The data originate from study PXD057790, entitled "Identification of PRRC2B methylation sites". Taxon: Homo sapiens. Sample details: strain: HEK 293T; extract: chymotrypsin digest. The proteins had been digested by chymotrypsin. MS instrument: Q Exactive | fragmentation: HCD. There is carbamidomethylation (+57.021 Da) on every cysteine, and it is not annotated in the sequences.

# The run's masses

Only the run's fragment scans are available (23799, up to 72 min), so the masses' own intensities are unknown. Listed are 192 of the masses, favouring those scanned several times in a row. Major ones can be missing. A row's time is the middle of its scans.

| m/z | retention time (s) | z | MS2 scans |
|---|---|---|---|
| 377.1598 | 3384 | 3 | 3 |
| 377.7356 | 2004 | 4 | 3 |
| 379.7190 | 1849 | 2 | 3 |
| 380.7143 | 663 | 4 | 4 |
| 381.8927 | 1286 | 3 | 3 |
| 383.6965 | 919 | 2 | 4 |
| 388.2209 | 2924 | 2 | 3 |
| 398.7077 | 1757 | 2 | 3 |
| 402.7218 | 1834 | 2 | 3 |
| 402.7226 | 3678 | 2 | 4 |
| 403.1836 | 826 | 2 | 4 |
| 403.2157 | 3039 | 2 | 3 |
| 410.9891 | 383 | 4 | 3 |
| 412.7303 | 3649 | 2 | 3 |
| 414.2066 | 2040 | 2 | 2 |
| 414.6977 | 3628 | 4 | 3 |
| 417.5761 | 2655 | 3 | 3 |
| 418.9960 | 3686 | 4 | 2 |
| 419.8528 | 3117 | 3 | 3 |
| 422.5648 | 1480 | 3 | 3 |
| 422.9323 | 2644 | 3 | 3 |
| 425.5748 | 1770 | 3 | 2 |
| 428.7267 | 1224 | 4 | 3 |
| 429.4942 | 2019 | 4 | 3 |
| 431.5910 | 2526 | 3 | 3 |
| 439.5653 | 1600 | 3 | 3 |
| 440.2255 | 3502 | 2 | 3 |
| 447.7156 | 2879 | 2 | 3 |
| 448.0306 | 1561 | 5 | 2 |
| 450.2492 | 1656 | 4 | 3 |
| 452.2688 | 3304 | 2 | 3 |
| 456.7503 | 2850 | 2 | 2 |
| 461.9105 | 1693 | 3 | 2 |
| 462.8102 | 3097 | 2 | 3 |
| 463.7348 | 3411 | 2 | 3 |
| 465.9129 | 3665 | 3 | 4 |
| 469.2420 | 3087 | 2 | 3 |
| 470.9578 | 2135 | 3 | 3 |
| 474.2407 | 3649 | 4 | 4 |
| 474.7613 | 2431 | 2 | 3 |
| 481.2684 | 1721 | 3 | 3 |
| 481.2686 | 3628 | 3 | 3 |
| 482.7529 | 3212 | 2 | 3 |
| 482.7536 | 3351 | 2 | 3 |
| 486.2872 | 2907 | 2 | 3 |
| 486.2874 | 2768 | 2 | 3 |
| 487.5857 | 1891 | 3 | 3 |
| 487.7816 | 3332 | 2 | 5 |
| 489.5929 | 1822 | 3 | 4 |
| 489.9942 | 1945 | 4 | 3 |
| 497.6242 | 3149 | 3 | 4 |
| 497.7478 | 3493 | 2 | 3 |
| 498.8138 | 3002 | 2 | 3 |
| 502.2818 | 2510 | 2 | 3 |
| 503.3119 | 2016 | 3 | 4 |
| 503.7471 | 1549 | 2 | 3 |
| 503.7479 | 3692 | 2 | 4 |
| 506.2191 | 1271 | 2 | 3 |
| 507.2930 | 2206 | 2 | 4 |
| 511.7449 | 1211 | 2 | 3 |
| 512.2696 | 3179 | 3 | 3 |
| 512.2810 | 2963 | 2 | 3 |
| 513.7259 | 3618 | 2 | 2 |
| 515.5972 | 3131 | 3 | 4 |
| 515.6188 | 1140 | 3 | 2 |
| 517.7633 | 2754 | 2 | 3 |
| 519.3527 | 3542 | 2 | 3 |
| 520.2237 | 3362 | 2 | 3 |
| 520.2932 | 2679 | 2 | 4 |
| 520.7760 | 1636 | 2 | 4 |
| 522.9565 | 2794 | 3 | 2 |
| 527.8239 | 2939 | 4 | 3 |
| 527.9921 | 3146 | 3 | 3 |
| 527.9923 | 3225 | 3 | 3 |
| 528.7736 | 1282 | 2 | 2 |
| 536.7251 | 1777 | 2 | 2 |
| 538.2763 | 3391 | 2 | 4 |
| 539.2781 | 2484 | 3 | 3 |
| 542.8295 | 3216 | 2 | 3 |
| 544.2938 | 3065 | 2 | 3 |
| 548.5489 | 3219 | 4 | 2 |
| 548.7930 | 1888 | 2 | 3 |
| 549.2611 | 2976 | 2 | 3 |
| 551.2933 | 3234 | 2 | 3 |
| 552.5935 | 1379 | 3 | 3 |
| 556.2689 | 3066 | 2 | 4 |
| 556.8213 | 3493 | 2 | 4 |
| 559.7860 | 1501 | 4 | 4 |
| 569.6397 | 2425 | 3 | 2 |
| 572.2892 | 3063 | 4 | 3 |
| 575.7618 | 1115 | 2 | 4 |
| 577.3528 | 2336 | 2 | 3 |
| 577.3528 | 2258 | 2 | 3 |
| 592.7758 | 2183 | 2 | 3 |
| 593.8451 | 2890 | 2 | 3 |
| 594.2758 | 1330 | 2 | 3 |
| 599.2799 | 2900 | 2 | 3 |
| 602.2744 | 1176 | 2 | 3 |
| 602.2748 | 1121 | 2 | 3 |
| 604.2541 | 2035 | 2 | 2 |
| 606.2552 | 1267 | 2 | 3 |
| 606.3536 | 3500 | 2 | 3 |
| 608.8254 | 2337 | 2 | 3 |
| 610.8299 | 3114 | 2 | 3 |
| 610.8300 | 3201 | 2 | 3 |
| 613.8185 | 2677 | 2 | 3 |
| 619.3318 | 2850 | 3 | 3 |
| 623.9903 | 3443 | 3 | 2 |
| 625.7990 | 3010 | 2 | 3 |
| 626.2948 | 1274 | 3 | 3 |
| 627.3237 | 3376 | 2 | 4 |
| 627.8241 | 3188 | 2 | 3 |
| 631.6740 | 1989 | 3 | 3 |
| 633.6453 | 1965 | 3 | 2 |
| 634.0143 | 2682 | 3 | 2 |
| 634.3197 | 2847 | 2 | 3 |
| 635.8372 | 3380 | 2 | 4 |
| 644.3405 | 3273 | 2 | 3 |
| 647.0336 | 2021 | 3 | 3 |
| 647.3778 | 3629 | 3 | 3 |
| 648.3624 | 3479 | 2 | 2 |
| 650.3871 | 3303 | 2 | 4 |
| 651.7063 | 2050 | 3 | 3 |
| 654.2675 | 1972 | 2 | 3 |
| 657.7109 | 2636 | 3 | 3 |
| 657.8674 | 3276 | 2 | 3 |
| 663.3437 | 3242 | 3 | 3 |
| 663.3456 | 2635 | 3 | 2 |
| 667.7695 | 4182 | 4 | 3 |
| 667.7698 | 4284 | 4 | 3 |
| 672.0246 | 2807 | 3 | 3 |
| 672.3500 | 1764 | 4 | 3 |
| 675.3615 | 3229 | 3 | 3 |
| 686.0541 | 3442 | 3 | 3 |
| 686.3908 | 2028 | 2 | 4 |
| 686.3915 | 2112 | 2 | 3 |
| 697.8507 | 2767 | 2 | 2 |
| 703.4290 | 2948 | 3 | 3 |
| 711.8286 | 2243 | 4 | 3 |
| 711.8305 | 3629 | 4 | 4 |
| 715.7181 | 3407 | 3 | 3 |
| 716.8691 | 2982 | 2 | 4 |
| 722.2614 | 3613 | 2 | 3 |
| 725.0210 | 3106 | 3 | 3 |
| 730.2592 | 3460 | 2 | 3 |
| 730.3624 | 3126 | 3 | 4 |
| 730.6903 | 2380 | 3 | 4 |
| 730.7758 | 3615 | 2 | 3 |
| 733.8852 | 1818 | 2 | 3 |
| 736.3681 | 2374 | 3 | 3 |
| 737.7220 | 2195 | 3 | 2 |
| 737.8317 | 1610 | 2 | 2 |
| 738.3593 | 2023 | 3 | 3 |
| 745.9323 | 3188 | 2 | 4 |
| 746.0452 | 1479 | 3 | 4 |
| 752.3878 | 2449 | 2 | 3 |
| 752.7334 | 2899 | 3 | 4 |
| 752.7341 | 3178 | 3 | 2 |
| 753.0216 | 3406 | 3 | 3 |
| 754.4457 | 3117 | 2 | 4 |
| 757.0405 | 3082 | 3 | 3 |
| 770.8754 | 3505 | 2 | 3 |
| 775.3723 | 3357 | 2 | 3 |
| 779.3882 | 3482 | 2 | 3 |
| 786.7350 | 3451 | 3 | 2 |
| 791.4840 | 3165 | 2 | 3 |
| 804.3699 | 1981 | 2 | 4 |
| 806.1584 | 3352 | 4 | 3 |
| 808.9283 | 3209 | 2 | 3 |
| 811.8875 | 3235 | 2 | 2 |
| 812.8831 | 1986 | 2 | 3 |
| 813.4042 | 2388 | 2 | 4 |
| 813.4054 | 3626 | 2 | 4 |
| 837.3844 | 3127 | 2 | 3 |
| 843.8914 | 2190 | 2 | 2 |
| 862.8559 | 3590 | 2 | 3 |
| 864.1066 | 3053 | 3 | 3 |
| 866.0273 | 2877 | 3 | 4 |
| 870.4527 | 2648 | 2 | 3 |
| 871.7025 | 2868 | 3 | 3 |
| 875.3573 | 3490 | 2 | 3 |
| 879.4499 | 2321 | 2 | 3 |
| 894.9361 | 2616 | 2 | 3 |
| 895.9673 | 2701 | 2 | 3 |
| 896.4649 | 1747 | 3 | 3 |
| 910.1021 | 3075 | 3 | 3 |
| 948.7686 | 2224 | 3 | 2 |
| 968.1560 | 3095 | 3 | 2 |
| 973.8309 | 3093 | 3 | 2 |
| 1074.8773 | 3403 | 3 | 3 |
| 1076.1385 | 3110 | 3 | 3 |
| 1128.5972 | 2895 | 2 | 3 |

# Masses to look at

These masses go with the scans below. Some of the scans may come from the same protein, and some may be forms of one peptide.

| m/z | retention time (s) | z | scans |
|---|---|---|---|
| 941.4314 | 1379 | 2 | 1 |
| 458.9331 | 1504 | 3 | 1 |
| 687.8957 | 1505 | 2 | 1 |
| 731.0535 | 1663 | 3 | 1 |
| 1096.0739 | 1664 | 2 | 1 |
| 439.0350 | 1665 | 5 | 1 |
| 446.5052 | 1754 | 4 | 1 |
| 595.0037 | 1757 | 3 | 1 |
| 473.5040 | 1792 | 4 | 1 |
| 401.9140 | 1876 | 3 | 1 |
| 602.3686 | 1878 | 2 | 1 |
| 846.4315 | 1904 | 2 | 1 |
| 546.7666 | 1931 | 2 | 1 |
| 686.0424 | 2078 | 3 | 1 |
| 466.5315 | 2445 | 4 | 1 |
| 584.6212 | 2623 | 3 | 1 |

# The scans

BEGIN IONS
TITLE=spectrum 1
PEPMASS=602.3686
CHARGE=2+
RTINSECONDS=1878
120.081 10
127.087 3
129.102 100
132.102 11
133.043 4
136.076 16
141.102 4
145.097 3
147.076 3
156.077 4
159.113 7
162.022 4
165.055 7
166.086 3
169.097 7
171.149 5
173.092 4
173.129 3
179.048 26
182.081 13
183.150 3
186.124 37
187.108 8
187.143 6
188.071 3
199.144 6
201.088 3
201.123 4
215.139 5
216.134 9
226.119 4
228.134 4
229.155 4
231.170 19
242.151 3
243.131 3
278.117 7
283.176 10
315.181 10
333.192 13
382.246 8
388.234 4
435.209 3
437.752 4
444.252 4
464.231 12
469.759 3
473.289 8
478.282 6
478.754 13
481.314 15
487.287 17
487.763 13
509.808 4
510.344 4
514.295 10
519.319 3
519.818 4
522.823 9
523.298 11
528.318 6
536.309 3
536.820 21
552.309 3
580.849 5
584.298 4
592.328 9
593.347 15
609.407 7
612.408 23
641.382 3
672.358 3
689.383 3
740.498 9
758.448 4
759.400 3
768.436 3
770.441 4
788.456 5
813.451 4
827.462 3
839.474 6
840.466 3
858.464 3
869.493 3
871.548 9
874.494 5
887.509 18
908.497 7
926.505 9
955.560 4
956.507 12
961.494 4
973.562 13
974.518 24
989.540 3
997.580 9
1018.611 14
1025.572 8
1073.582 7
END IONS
Top hit: GKFMKPGKVVL 0.99
Source protein: Large ribosomal subunit protein eL27 (RPL27, P61353)
Labelled peaks:
* 132.102 = y1
* 231.170 = y2
* 612.408 = y6
* 740.498 = y7
* 871.548 = y8
* 1018.611 = y9
* 509.808 = y9²⁺
* 186.124 = b2
* 333.192 = b3
* 464.231 = b4
* 592.328 = b5
* 689.383 = b6
* 874.494 = b8
* 437.752 = b8²⁺
* 973.562 = b9
* 487.287 = b9²⁺
* 536.820 = b10²⁺
* 169.097 = b2-NH3
* 315.181 = b3-H2O
* 672.358 = b6-NH3
* 955.560 = b9-H2O
* 478.282 = b9-H2O²⁺
* 283.176 = KPG internal
* 382.246 = PGKV internal
* 481.314 = PGKVV internal
* 120.081 = imm. F

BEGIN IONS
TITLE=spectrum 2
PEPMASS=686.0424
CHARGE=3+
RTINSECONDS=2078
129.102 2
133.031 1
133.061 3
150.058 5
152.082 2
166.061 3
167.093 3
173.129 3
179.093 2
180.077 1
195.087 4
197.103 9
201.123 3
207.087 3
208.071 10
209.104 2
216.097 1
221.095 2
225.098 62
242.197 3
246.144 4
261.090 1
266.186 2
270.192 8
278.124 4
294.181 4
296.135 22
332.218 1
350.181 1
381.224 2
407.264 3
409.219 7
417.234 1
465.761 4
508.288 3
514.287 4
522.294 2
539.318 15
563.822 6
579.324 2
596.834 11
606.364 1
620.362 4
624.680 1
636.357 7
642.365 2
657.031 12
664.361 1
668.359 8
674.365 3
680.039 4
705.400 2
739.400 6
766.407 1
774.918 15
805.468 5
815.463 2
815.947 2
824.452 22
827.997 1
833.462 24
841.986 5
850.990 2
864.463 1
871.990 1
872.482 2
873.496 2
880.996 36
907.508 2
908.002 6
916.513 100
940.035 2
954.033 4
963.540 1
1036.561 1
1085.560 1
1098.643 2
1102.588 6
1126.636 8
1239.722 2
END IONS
Top hit: SHALVAGIDRYPRKVTAAM 0.99
Source protein: Large ribosomal subunit protein eL27 (RPL27, P61353)
Labelled peaks:
* 150.058 = y1
* 221.095 = y2
* 873.496 = y8
* 1036.561 = y9
* 596.834 = y10²⁺
* 739.400 = y13²⁺
* 774.918 = y14²⁺
* 824.452 = y15²⁺
* 880.996 = y16²⁺
* 916.513 = y17²⁺
* 657.031 = y18³⁺
* 225.098 = b2
* 296.135 = b3
* 409.219 = b4
* 508.288 = b5
* 579.324 = b6
* 864.463 = b9
* 954.033 = b18²⁺
* 766.407 = y14-NH3²⁺
* 815.947 = y15-NH3²⁺
* 871.990 = y16-H2O²⁺
* 872.482 = y16-NH3²⁺
* 907.508 = y17-H2O²⁺
* 908.002 = y17-NH3²⁺
* 207.087 = b2-H2O
* 278.124 = b3-H2O
* 197.103 = a2
* 381.224 = a4
* 680.039 = precursor-H2O³⁺
* 173.129 = VT-CO internal
* 201.123 = VT internal
* 209.104 = HA internal

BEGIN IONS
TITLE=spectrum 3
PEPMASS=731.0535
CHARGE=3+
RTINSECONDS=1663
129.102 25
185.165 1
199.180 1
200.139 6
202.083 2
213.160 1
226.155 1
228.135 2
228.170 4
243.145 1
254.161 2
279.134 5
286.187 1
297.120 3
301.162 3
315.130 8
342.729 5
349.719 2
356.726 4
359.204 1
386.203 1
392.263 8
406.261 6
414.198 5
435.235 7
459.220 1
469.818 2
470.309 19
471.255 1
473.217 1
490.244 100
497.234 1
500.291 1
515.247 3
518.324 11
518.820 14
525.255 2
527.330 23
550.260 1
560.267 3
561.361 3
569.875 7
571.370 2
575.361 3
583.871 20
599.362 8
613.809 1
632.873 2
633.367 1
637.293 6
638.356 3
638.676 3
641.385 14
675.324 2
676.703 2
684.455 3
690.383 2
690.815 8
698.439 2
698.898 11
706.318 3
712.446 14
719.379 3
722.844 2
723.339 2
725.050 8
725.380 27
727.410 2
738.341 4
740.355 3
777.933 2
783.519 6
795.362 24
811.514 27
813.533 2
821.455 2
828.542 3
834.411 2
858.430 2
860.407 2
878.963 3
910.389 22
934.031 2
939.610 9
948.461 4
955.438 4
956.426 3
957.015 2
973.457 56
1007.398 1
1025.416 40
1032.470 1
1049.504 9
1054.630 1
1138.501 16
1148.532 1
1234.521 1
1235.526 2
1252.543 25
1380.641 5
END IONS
Top hit: SGRKAVIVKNIDDGTSDRPY 0.99
Source protein: Large ribosomal subunit protein eL27 (RPL27, P61353)
Labelled peaks:
* 279.134 = y2
* 435.235 = y3
* 550.260 = y4
* 637.293 = y5
* 738.341 = y6
* 795.362 = y7
* 910.389 = y8
* 1025.416 = y9
* 1138.501 = y10
* 1252.543 = y11
* 1380.641 = y12
* 740.355 = y13²⁺
* 301.162 = b3
* 500.291 = b5
* 599.362 = b6
* 712.446 = b7
* 356.726 = b7²⁺
* 811.514 = b8
* 406.261 = b8²⁺
* 939.610 = b9
* 470.309 = b9²⁺
* 527.330 = b10²⁺
* 583.871 = b11²⁺
* 641.385 = b12²⁺
* 698.898 = b13²⁺
* 727.410 = b14²⁺
* 777.933 = b15²⁺
* 821.455 = b16²⁺
* 878.963 = b17²⁺
* 957.015 = b18²⁺
* 1007.398 = y9-H2O
* 1234.521 = y11-H2O
* 1235.526 = y11-NH3
* 518.324 = b10-H2O²⁺
* 518.820 = b10-NH3²⁺
* 575.361 = b11-NH3²⁺
* 632.873 = b12-NH3²⁺
* 690.383 = b13-NH3²⁺
* 571.370 = a6
* 684.455 = a7
* 783.519 = a8
* 725.050 = precursor-H2O³⁺
* 725.380 = precursor-NH3³⁺
* 185.165 = VI-CO internal
* 200.139 = KA internal
* 213.160 = VI internal
* 228.135 = NI internal
* 228.170 = VK internal
* 243.145 = KN internal
* 254.161 = RP internal
* 471.255 = KNID internal

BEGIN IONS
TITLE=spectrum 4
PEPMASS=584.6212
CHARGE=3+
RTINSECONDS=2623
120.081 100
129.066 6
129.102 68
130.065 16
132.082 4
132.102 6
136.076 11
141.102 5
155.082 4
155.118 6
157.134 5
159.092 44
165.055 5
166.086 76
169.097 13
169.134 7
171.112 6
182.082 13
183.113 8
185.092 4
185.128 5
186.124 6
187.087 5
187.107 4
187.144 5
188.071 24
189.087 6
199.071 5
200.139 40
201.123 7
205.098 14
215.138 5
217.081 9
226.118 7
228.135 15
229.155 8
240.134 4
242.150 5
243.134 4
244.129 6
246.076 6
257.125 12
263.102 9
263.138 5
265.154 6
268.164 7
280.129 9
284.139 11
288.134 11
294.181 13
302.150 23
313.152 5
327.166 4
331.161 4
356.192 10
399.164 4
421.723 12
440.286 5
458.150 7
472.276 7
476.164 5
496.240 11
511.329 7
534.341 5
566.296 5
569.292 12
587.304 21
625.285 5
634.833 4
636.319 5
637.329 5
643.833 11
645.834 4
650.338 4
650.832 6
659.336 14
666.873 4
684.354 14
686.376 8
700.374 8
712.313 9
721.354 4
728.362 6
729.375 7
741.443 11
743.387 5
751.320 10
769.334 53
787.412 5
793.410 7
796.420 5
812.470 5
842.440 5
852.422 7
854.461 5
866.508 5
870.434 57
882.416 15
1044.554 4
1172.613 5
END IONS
Top hit: KTLEDPWIGSESDKF 0.99
Source protein: DnaJ homolog subfamily C member 16 (DNAJC16, Q9Y2G8)
Labelled peaks:
* 166.086 = y1
* 294.181 = y2
* 496.240 = y4
* 625.285 = y5
* 712.313 = y6
* 769.334 = y7
* 882.416 = y8
* 472.276 = b4
* 587.304 = b5
* 684.354 = b6
* 870.434 = b7
* 751.320 = y7-H2O
* 569.292 = b5-H2O
* 852.422 = b7-H2O
* 842.440 = a7
* 313.152 = SDK-H2O internal
* 331.161 = SDK internal
* 399.164 = DPW internal
* 120.081 = imm. F
* 159.092 = imm. W

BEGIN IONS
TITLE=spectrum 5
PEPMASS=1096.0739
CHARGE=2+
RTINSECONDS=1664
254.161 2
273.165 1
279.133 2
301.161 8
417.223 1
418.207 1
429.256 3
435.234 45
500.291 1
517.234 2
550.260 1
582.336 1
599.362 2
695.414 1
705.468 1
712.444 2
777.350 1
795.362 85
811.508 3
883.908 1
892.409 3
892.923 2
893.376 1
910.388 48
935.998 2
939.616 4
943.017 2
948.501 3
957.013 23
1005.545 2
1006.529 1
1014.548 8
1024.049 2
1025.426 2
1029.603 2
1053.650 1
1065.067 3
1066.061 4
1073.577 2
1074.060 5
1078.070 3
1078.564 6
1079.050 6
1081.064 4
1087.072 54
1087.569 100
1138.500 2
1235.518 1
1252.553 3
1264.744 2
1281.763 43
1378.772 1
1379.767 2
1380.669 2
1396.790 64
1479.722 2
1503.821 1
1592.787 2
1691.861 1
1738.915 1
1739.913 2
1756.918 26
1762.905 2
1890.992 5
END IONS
Same neutral mass as scan 3, in a different charge state and at about the same time. Recurring here: scan 3's y2, y3, y4, y7, y8, y9, y10 and y11.
Top hit: SGRKAVIVKNIDDGTSDRPY 0.99
Source protein: Large ribosomal subunit protein eL27 (RPL27, P61353)
Labelled peaks:
* 279.133 = y2
* 435.234 = y3
* 550.260 = y4
* 795.362 = y7
* 910.388 = y8
* 1025.426 = y9
* 1138.500 = y10
* 1252.553 = y11
* 1592.787 = y14
* 1691.861 = y15
* 1762.905 = y16
* 1890.992 = y17
* 1024.049 = y18²⁺
* 301.161 = b3
* 429.256 = b4
* 500.291 = b5
* 599.362 = b6
* 712.444 = b7
* 811.508 = b8
* 939.616 = b9
* 1053.650 = b10
* 1281.763 = b12
* 1396.790 = b13
* 1756.918 = b17
* 957.013 = b18²⁺
* 1005.545 = b19²⁺
* 417.223 = y3-H2O
* 418.207 = y3-NH3
* 777.350 = y7-H2O
* 1235.518 = y11-NH3
* 582.336 = b6-NH3
* 695.414 = b7-NH3
* 1264.744 = b12-NH3
* 1378.772 = b13-H2O
* 1379.767 = b13-NH3
* 1738.915 = b17-H2O
* 948.501 = b18-NH3²⁺
* 273.165 = a3
* 1087.072 = precursor-H2O²⁺
* 1087.569 = precursor-NH3²⁺
* 254.161 = RP internal
* 1739.913 = b17-H2O 13C

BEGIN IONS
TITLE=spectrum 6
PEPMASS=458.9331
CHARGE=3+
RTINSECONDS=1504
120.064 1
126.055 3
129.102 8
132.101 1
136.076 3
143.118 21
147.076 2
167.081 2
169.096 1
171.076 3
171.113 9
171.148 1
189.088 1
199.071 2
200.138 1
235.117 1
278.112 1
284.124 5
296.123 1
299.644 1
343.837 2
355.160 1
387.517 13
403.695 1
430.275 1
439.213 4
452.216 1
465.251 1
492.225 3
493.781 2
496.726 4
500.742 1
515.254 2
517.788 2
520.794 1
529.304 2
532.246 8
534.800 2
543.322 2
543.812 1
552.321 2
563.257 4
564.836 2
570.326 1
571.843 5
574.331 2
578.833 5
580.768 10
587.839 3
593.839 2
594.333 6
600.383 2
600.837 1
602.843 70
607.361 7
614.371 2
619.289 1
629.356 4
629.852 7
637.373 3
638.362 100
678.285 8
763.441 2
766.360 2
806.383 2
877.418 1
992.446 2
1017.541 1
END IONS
Top hit: VAGIDRYPRKVT 0.99
Source protein: Large ribosomal subunit protein eL27 (RPL27, P61353)
Labelled peaks:
* 120.064 = y1
* 600.383 = y5
* 763.441 = y6
* 517.788 = y8²⁺
* 574.331 = y9²⁺
* 602.843 = y10²⁺
* 638.362 = y11²⁺
* 171.113 = b2
* 578.833 = b10²⁺
* 1017.541 = y8-NH3
* 593.839 = y10-H2O²⁺
* 629.356 = y11-H2O²⁺
* 629.852 = y11-NH3²⁺
* 594.333 = b6-H2O
* 143.118 = a2
* 200.138 = a3
* 136.076 = imm. Y

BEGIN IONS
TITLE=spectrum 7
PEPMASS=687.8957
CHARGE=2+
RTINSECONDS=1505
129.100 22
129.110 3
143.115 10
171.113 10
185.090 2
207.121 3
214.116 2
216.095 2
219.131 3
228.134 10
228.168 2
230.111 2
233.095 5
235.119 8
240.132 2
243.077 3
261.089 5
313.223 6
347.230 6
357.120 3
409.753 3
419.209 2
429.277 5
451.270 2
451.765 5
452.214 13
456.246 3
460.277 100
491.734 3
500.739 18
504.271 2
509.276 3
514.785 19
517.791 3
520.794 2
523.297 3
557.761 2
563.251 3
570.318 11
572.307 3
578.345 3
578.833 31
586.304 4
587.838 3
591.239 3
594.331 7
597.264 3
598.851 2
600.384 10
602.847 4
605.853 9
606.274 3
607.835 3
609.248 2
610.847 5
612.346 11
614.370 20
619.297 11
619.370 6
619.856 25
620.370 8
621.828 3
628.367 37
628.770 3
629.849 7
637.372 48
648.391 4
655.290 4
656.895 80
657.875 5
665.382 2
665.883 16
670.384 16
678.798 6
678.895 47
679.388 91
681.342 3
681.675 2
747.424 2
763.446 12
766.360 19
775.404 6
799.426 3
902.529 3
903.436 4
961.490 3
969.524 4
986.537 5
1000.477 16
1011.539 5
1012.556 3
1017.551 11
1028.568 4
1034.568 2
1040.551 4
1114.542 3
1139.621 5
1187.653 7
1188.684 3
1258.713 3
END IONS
The same neutral mass as scan 6, at another charge and at about the same time. The peaks in common include that scan's b2, b10²⁺, y5, y6, y8²⁺ and y10²⁺.
Top hit: VAGIDRYPRKVT 0.99
Source protein: Large ribosomal subunit protein eL27 (RPL27, P61353)
Labelled peaks:
* 219.131 = y2
* 347.230 = y3
* 600.384 = y5
* 763.446 = y6
* 460.277 = y7²⁺
* 1034.568 = y8
* 517.791 = y8²⁺
* 602.847 = y10²⁺
* 171.113 = b2
* 228.134 = b3
* 456.246 = b5
* 612.346 = b6
* 775.404 = b7
* 1028.568 = b9
* 514.785 = b9²⁺
* 578.833 = b10²⁺
* 628.367 = b11²⁺
* 902.529 = y7-NH3
* 451.270 = y7-H2O²⁺
* 451.765 = y7-NH3²⁺
* 1017.551 = y8-NH3
* 509.276 = y8-NH3²⁺
* 1187.653 = y10-NH3
* 629.849 = y11-NH3²⁺
* 594.331 = b6-H2O
* 1011.539 = b9-NH3
* 570.318 = b10-NH3²⁺
* 619.856 = b11-NH3²⁺
* 143.115 = a2
* 678.895 = precursor-H2O²⁺
* 679.388 = precursor-NH3²⁺

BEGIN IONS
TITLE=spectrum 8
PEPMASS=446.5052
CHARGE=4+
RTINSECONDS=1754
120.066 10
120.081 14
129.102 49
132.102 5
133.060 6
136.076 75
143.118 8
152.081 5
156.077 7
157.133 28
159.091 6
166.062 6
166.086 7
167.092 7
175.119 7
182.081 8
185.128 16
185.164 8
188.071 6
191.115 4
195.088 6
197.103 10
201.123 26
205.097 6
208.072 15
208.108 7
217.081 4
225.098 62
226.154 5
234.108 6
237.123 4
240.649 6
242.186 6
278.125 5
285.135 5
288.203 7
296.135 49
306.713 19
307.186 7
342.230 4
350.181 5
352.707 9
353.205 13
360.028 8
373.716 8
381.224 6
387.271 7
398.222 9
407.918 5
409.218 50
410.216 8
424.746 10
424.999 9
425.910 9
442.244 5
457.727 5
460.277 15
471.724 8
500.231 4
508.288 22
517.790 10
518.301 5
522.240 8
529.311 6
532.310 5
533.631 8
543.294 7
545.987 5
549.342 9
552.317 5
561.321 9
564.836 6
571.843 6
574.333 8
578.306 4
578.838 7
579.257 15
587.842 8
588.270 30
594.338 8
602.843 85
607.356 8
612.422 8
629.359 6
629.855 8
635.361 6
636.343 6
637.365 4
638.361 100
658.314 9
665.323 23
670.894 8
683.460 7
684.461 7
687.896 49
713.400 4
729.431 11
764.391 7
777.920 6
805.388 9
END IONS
Against scan 2, this peptide measures about 273.11 Da lighter. Shared peaks include that scan's b2, b3, b4 and b5. Shifted by that mass, divided by the ion's charge: that scan's y10²⁺ to 460.277 (y7²⁺ here), y13²⁺ to 602.843 (y10²⁺ here), y14²⁺ to 638.361 (y11²⁺ here), y15²⁺ to 687.896 (y12²⁺ here).
Top hit: SHALVAGIDRYPRKVT 0.99
Source protein: Large ribosomal subunit protein eL27 (RPL27, P61353)
Labelled peaks:
* 120.066 = y1
* 460.277 = y7²⁺
* 307.186 = y7³⁺
* 517.790 = y8²⁺
* 574.333 = y9²⁺
* 602.843 = y10²⁺
* 638.361 = y11²⁺
* 425.910 = y11³⁺
* 687.896 = y12²⁺
* 424.746 = y15⁴⁺
* 225.098 = b2
* 296.135 = b3
* 409.218 = b4
* 508.288 = b5
* 636.343 = b7
* 201.123 = y2-H2O
* 373.716 = y6-NH3²⁺
* 629.359 = y11-H2O²⁺
* 629.855 = y11-NH3²⁺
* 278.125 = b3-H2O
* 197.103 = a2
* 381.224 = a4
* 442.244 = precursor-NH3⁴⁺
* 157.133 = AL-CO internal
* 185.128 = AL internal
* 136.076 = imm. Y
* 424.999 = y15⁴⁺ 13C

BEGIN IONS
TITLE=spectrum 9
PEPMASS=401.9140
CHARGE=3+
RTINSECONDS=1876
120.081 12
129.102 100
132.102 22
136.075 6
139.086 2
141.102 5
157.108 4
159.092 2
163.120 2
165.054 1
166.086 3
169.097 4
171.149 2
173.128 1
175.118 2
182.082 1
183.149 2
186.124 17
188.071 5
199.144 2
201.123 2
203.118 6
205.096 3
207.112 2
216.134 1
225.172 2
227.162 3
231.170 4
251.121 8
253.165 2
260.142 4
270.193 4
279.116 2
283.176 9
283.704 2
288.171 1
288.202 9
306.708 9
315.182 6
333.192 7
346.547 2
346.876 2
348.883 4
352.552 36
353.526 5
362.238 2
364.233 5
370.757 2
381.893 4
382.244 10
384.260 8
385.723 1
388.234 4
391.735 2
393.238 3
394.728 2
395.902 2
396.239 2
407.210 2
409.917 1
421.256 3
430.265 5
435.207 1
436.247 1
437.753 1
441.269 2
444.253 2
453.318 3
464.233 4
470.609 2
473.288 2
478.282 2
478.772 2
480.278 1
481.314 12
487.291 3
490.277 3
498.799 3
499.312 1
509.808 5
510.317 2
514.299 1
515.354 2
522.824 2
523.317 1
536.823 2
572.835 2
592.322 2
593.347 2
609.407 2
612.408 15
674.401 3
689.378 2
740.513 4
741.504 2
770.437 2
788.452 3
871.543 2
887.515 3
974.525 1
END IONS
The same neutral mass as scan 1, in a different charge state and at about the same time. The peaks in common include scan 1's b9²⁺, b10²⁺, y1, y2, y6, y7, y8 and y9²⁺.
Top hit: GKFMKPGKVVL 0.99
Source protein: Large ribosomal subunit protein eL27 (RPL27, P61353)
Labelled peaks:
* 132.102 = y1
* 231.170 = y2
* 515.354 = y5
* 612.408 = y6
* 306.708 = y6²⁺
* 740.513 = y7
* 370.757 = y7²⁺
* 871.543 = y8
* 509.808 = y9²⁺
* 186.124 = b2
* 333.192 = b3
* 464.233 = b4
* 592.322 = b5
* 689.378 = b6
* 437.753 = b8²⁺
* 487.291 = b9²⁺
* 536.823 = b10²⁺
* 362.238 = y7-NH3²⁺
* 169.097 = b2-NH3
* 315.182 = b3-H2O
* 478.282 = b9-H2O²⁺
* 478.772 = b9-NH3²⁺
* 396.239 = precursor-NH3³⁺
* 283.176 = KPG internal
* 382.244 = PGKV internal
* 384.260 = GKVV internal
* 407.210 = KFM internal
* 481.314 = PGKVV internal
* 120.081 = imm. F

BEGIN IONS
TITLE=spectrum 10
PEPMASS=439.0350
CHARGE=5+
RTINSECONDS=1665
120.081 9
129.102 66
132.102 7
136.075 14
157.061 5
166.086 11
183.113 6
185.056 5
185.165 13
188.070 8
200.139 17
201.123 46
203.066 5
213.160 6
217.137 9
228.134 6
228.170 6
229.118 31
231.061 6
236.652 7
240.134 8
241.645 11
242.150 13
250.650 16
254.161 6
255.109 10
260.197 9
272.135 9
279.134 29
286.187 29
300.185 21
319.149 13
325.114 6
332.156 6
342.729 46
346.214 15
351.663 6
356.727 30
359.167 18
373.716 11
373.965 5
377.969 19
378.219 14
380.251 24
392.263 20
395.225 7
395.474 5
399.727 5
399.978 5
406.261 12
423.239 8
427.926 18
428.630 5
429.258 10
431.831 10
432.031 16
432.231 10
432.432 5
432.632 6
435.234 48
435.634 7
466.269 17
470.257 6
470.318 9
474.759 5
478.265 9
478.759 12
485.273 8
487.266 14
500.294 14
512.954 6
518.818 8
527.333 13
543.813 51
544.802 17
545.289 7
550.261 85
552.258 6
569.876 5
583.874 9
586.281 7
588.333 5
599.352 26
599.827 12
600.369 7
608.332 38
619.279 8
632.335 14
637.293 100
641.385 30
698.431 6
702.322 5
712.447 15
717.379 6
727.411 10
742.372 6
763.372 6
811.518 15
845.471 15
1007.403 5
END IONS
Same neutral mass as scan 3, in a different charge state and at about the same time. Shared peaks include scan 3's b10²⁺, b11²⁺, b12²⁺, b14²⁺, y2, y3, y4 and y5.
Top hit: SGRKAVIVKNIDDGTSDRPY 0.99
Source protein: Large ribosomal subunit protein eL27 (RPL27, P61353)
Labelled peaks:
* 279.134 = y2
* 435.234 = y3
* 550.261 = y4
* 637.293 = y5
* 319.149 = y5²⁺
* 429.258 = b4
* 500.294 = b5
* 250.650 = b5²⁺
* 300.185 = b6²⁺
* 712.447 = b7
* 356.727 = b7²⁺
* 811.518 = b8
* 406.261 = b8²⁺
* 527.333 = b10²⁺
* 583.874 = b11²⁺
* 641.385 = b12²⁺
* 427.926 = b12³⁺
* 466.269 = b13³⁺
* 727.411 = b14²⁺
* 485.273 = b14³⁺
* 619.279 = y5-H2O
* 1007.403 = y9-H2O
* 241.645 = b5-H2O²⁺
* 518.818 = b10-NH3²⁺
* 435.634 = precursor-NH3⁵⁺
* 359.167 = SDR internal
* 136.075 = imm. Y

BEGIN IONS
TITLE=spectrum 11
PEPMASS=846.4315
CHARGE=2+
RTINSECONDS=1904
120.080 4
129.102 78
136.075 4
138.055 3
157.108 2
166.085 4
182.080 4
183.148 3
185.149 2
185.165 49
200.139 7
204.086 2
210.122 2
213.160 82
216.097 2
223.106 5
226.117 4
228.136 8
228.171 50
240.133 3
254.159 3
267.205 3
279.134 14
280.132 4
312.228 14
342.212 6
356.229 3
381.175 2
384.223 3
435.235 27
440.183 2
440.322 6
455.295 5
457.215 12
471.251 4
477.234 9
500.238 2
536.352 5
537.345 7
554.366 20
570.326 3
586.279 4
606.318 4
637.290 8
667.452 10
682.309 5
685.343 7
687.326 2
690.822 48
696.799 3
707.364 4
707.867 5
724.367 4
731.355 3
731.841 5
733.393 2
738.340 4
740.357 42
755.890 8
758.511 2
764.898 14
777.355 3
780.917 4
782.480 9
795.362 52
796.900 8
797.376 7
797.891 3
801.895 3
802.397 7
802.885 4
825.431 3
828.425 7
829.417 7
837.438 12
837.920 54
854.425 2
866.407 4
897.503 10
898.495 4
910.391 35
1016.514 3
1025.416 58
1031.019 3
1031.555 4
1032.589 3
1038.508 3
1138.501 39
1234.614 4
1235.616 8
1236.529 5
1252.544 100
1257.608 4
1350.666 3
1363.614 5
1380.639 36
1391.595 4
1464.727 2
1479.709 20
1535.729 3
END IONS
Against scan 5, this peptide measures about 499.28 Da lighter. Recurring here: scan 5's y2, y3, y7, y8, y9, y10 and y11. Shifted by that mass: that scan's b7 to 213.160 (b2 here), b8 to 312.228 (b3 here), b9 to 440.322 (b4 here), b10 to 554.366 (b5 here), b12 to 782.480 (b7 here).
Top hit: VIVKNIDDGTSDRPY 0.99
Source protein: Large ribosomal subunit protein eL27 (RPL27, P61353)
Labelled peaks:
* 182.080 = y1
* 279.134 = y2
* 435.235 = y3
* 637.290 = y5
* 738.340 = y6
* 795.362 = y7
* 910.391 = y8
* 1025.416 = y9
* 1138.501 = y10
* 1252.544 = y11
* 1380.639 = y12
* 690.822 = y12²⁺
* 1479.709 = y13
* 740.357 = y13²⁺
* 796.900 = y14²⁺
* 213.160 = b2
* 312.228 = b3
* 440.322 = b4
* 554.366 = b5
* 667.452 = b6
* 782.480 = b7
* 897.503 = b8
* 707.364 = b13²⁺
* 755.890 = b14²⁺
* 777.355 = y7-H2O
* 1363.614 = y12-NH3
* 682.309 = y12-NH3²⁺
* 731.355 = y13-H2O²⁺
* 731.841 = y13-NH3²⁺
* 536.352 = b5-H2O
* 537.345 = b5-NH3
* 185.165 = a2
* 837.920 = precursor-NH3²⁺
* 200.139 = NI-CO internal
* 228.136 = NI internal
* 228.171 = VK internal
* 254.159 = RP internal
* 342.212 = VKN internal
* 356.229 = KNI internal
* 455.295 = IVKN internal
* 136.075 = imm. Y
* 707.867 = b13²⁺ 13C

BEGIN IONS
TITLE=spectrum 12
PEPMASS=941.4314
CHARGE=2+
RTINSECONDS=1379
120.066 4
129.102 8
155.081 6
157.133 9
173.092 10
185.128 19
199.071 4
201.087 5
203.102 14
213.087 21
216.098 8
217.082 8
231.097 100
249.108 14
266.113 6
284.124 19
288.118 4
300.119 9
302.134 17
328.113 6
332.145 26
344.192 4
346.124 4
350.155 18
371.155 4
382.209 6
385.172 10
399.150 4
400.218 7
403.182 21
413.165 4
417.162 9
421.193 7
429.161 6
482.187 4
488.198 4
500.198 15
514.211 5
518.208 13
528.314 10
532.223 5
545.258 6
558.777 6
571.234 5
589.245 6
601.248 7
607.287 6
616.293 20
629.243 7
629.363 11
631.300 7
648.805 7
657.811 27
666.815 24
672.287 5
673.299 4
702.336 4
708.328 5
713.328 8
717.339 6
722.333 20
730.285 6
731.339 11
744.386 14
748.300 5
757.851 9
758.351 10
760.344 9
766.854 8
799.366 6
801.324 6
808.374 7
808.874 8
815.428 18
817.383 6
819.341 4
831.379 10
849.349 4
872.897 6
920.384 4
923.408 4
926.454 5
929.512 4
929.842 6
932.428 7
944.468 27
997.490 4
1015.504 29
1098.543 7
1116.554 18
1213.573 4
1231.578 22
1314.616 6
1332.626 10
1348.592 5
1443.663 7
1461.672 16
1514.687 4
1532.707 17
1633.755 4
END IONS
Top hit: LASQKTDAEATDTEATET 0.99
Source protein: Small ribosomal subunit protein bS16m (MRPS16, Q9Y3D3)
Labelled peaks:
* 120.066 = y1
* 249.108 = y2
* 350.155 = y3
* 421.193 = y4
* 185.128 = b2
* 400.218 = b4
* 528.314 = b5
* 629.363 = b6
* 744.386 = b7
* 815.428 = b8
* 944.468 = b9
* 1015.504 = b10
* 1116.554 = b11
* 558.777 = b11²⁺
* 1231.578 = b12
* 616.293 = b12²⁺
* 1332.626 = b13
* 666.815 = b13²⁺
* 1461.672 = b14
* 731.339 = b14²⁺
* 1532.707 = b15
* 766.854 = b15²⁺
* 1633.755 = b16
* 817.383 = b16²⁺
* 231.097 = y2-H2O
* 332.145 = y3-H2O
* 403.182 = y4-H2O
* 532.223 = y5-H2O
* 748.300 = y7-H2O
* 849.349 = y8-H2O
* 920.384 = y9-H2O
* 382.209 = b4-H2O
* 926.454 = b9-H2O
* 997.490 = b10-H2O
* 1098.543 = b11-H2O
* 1213.573 = b12-H2O
* 607.287 = b12-H2O²⁺
* 1314.616 = b13-H2O
* 657.811 = b13-H2O²⁺
* 1443.663 = b14-H2O
* 722.333 = b14-H2O²⁺
* 1514.687 = b15-H2O
* 757.851 = b15-H2O²⁺
* 758.351 = b15-NH3²⁺
* 808.374 = b16-H2O²⁺
* 808.874 = b16-NH3²⁺
* 872.897 = b17-H2O²⁺
* 157.133 = a2
* 932.428 = precursor-H2O²⁺
* 155.081 = AT-H2O internal
* 173.092 = AT internal
* 199.071 = TD-H2O internal
* 201.087 = AE internal
* 216.098 = SQ internal
* 217.082 = TD internal
* 284.124 = EAT-H2O internal
* 288.118 = TDA internal
* 302.134 = EAT internal
* 328.113 = DTE-H2O internal
* 344.192 = SQK internal
* 346.124 = DTE internal
* 417.162 = TDAE internal

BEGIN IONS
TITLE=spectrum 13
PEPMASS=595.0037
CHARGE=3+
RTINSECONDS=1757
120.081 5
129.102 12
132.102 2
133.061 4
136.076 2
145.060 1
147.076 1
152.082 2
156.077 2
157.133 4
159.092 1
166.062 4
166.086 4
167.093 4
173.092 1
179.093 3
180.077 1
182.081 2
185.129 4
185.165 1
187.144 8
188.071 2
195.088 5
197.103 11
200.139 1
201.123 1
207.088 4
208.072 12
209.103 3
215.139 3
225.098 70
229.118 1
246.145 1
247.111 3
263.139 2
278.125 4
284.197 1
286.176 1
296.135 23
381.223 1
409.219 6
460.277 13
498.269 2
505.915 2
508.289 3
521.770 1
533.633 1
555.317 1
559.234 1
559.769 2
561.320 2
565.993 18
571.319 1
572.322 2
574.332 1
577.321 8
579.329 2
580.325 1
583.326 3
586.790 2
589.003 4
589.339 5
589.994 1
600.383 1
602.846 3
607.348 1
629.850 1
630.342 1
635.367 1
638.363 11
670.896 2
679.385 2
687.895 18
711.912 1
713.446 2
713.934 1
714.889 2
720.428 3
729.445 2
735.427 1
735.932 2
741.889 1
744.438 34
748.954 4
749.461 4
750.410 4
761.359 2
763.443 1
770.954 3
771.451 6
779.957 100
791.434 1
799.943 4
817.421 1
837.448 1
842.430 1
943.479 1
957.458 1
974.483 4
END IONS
Same neutral mass as scan 8, in a different charge state and at about the same time. The peaks in common include that scan's b3, b4, b5, y7²⁺, y9²⁺, y10²⁺, y11²⁺ and y12²⁺.
Top hit: SHALVAGIDRYPRKVT 0.99
Source protein: Large ribosomal subunit protein eL27 (RPL27, P61353)
Labelled peaks:
* 600.383 = y5
* 763.443 = y6
* 460.277 = y7²⁺
* 574.332 = y9²⁺
* 602.846 = y10²⁺
* 638.363 = y11²⁺
* 687.895 = y12²⁺
* 744.438 = y13²⁺
* 779.957 = y14²⁺
* 565.993 = y15³⁺
* 225.098 = b2
* 296.135 = b3
* 409.219 = b4
* 508.289 = b5
* 579.329 = b6
* 201.123 = y2-H2O
* 629.850 = y11-NH3²⁺
* 679.385 = y12-NH3²⁺
* 735.427 = y13-H2O²⁺
* 735.932 = y13-NH3²⁺
* 770.954 = y14-H2O²⁺
* 207.088 = b2-H2O
* 278.125 = b3-H2O
* 561.320 = b6-H2O
* 197.103 = a2
* 381.223 = a4
* 589.003 = precursor-H2O³⁺
* 157.133 = AL-CO internal
* 185.129 = AL internal
* 209.103 = HA internal
* 229.118 = ID internal
* 284.197 = ALV internal
* 136.076 = imm. Y
* 589.339 = precursor-H2O³⁺ 13C
* 771.451 = y14-H2O²⁺ 13C

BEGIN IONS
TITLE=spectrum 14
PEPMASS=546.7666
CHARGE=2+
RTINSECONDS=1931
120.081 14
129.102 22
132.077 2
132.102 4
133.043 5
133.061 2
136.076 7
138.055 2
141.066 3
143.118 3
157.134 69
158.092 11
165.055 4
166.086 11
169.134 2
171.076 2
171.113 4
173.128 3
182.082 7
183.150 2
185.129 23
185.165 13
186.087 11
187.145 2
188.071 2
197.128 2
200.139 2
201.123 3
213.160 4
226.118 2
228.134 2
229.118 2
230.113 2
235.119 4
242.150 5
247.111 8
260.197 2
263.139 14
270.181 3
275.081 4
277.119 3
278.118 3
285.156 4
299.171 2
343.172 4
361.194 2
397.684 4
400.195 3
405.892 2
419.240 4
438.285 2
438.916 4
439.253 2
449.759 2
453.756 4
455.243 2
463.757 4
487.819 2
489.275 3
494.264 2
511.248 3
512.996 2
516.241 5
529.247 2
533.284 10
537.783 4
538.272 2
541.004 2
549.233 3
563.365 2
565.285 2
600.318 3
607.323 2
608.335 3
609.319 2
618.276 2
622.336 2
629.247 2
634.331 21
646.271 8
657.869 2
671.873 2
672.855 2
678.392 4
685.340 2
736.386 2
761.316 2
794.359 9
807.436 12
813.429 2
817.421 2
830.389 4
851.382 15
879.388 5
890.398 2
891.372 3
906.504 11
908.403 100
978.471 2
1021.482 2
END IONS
Top hit: ALGGCTNRPF 0.99
Source protein: Small ribosomal subunit protein bS16m (MRPS16, Q9Y3D3)
Labelled peaks:
* 166.086 = y1
* 263.139 = y2
* 419.240 = y3
* 533.284 = y4
* 634.331 = y5
* 794.359 = y6
* 397.684 = y6²⁺
* 851.382 = y7
* 908.403 = y8
* 1021.482 = y9
* 511.248 = y9²⁺
* 185.129 = b2
* 242.150 = b3
* 299.171 = b4
* 830.389 = b8
* 890.398 = y8-H2O
* 891.372 = y8-NH3
* 157.134 = a2
* 143.118 = LG-CO internal
* 171.113 = LG internal
* 228.134 = LGG internal
* 275.081 = GGC internal
* 120.081 = imm. F
* 133.043 = imm. C(cam)

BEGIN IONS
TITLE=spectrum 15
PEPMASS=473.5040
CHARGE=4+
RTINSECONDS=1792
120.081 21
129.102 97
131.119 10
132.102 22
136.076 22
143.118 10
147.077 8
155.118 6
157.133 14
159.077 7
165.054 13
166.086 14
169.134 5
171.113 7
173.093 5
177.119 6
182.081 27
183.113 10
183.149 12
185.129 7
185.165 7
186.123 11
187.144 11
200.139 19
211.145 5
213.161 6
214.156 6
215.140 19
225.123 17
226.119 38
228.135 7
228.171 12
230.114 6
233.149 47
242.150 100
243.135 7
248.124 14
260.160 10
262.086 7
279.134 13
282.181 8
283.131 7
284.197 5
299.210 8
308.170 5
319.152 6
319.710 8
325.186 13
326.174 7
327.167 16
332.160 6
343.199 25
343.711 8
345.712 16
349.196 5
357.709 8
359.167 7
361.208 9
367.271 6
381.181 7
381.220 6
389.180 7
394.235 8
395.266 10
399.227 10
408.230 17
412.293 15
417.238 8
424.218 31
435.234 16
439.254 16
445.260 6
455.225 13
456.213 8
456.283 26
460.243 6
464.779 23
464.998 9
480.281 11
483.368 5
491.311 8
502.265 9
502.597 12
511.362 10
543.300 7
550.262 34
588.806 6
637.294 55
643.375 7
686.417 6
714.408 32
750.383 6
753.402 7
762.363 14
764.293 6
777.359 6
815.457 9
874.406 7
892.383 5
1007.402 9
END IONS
Compared with scan 11, this peptide measures about 199.14 Da heavier. Recurring here: scan 11's y1, y2, y3 and y5. Shifted by that mass: scan 11's b2 to 412.293 (b4 here), b3 to 511.362 (b5 here).
Top hit: KAVIVKNIDDGTSDRPY 0.99
Source protein: Large ribosomal subunit protein eL27 (RPL27, P61353)
Labelled peaks:
* 182.081 = y1
* 279.134 = y2
* 435.234 = y3
* 550.262 = y4
* 637.294 = y5
* 319.152 = y5²⁺
* 200.139 = b2
* 299.210 = b3
* 412.293 = b4
* 511.362 = b5
* 491.311 = b9²⁺
* 777.359 = y7-H2O
* 389.180 = y7-H2O²⁺
* 892.383 = y8-H2O
* 1007.402 = y9-H2O
* 183.113 = b2-NH3
* 282.181 = b3-NH3
* 395.266 = b4-NH3
* 483.368 = a5
* 284.197 = AVI internal
* 359.167 = SDR internal
* 136.076 = imm. Y

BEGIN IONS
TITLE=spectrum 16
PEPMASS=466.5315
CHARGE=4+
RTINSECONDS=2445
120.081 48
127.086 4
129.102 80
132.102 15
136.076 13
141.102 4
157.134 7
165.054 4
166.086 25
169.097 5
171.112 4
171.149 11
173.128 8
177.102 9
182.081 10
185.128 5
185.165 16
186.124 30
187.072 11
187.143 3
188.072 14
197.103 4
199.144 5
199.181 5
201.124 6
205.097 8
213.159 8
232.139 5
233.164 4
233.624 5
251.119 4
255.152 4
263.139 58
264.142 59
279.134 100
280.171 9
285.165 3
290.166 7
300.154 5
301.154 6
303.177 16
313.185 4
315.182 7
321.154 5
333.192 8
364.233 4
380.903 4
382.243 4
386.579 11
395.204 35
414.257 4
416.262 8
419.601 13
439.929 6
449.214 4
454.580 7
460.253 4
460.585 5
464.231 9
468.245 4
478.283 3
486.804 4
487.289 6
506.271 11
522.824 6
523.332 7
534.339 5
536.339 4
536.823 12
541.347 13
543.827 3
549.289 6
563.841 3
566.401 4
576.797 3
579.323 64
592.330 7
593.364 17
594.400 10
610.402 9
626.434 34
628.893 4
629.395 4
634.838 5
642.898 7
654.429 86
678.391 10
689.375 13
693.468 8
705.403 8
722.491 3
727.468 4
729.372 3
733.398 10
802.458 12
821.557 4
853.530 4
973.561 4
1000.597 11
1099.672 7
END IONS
Against scan 1, this peptide measures about 659.37 Da heavier. The peaks in common include scan 1's b2, b3, b4, b5, b6, b9, b9²⁺ and b10²⁺.
Top hit: GKFMKPGKVVLVLAGRY 0.99
Source protein: Large ribosomal subunit protein eL27 (RPL27, P61353)
Labelled peaks:
* 182.081 = y1
* 395.204 = y3
* 233.624 = y4²⁺
* 579.323 = y5
* 290.166 = y5²⁺
* 678.391 = y6
* 186.124 = b2
* 333.192 = b3
* 464.231 = b4
* 592.330 = b5
* 689.375 = b6
* 973.561 = b9
* 487.289 = b9²⁺
* 536.823 = b10²⁺
* 593.364 = b11²⁺
* 642.898 = b12²⁺
* 321.154 = y2-NH3
* 449.214 = y4-NH3
* 486.804 = y9-NH3²⁺
* 169.097 = b2-NH3
* 315.182 = b3-H2O
* 729.372 = b7-NH3
* 478.283 = b9-H2O²⁺
* 285.165 = AGR internal
* 382.243 = PGKV internal
* 594.400 = PGKVVL internal
* 120.081 = imm. F
* 136.076 = imm. Y

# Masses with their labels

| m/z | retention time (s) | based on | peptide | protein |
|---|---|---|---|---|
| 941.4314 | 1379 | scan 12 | LASQKTDAEATDTEATET | MRPS16 |
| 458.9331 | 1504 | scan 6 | VAGIDRYPRKVT | RPL27 |
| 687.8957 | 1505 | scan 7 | VAGIDRYPRKVT | RPL27 |
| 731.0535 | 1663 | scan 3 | SGRKAVIVKNIDDGTSDRPY | RPL27 |
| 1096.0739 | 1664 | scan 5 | SGRKAVIVKNIDDGTSDRPY | RPL27 |
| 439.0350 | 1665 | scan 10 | SGRKAVIVKNIDDGTSDRPY | RPL27 |
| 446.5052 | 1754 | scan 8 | SHALVAGIDRYPRKVT | RPL27 |
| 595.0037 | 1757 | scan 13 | SHALVAGIDRYPRKVT | RPL27 |
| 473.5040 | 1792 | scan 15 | KAVIVKNIDDGTSDRPY | RPL27 |
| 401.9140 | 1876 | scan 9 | GKFMKPGKVVL | RPL27 |
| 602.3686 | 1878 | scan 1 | GKFMKPGKVVL | RPL27 |
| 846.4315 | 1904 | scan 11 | VIVKNIDDGTSDRPY | RPL27 |
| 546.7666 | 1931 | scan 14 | ALGGCTNRPF | MRPS16 |
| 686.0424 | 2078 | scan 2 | SHALVAGIDRYPRKVTAAM | RPL27 |
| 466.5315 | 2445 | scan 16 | GKFMKPGKVVLVLAGRY | RPL27 |
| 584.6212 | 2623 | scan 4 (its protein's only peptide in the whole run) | KTLEDPWIGSESDKF | DNAJC16 (rests on one peptide) |

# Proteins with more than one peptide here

- Scans 1, 2, 3, 5, 6, 7, 8, 9, 10, 11, 13, 15 and 16: 8 peptides of Large ribosomal subunit protein eL27 (RPL27, P61353). These scans cover residues 2-57 of its 136 residues.
- Scans 12 and 14: 2 peptides of Small ribosomal subunit protein bS16m (MRPS16, Q9Y3D3). These scans cover residues 22-31 and 120-137 of its 137 residues.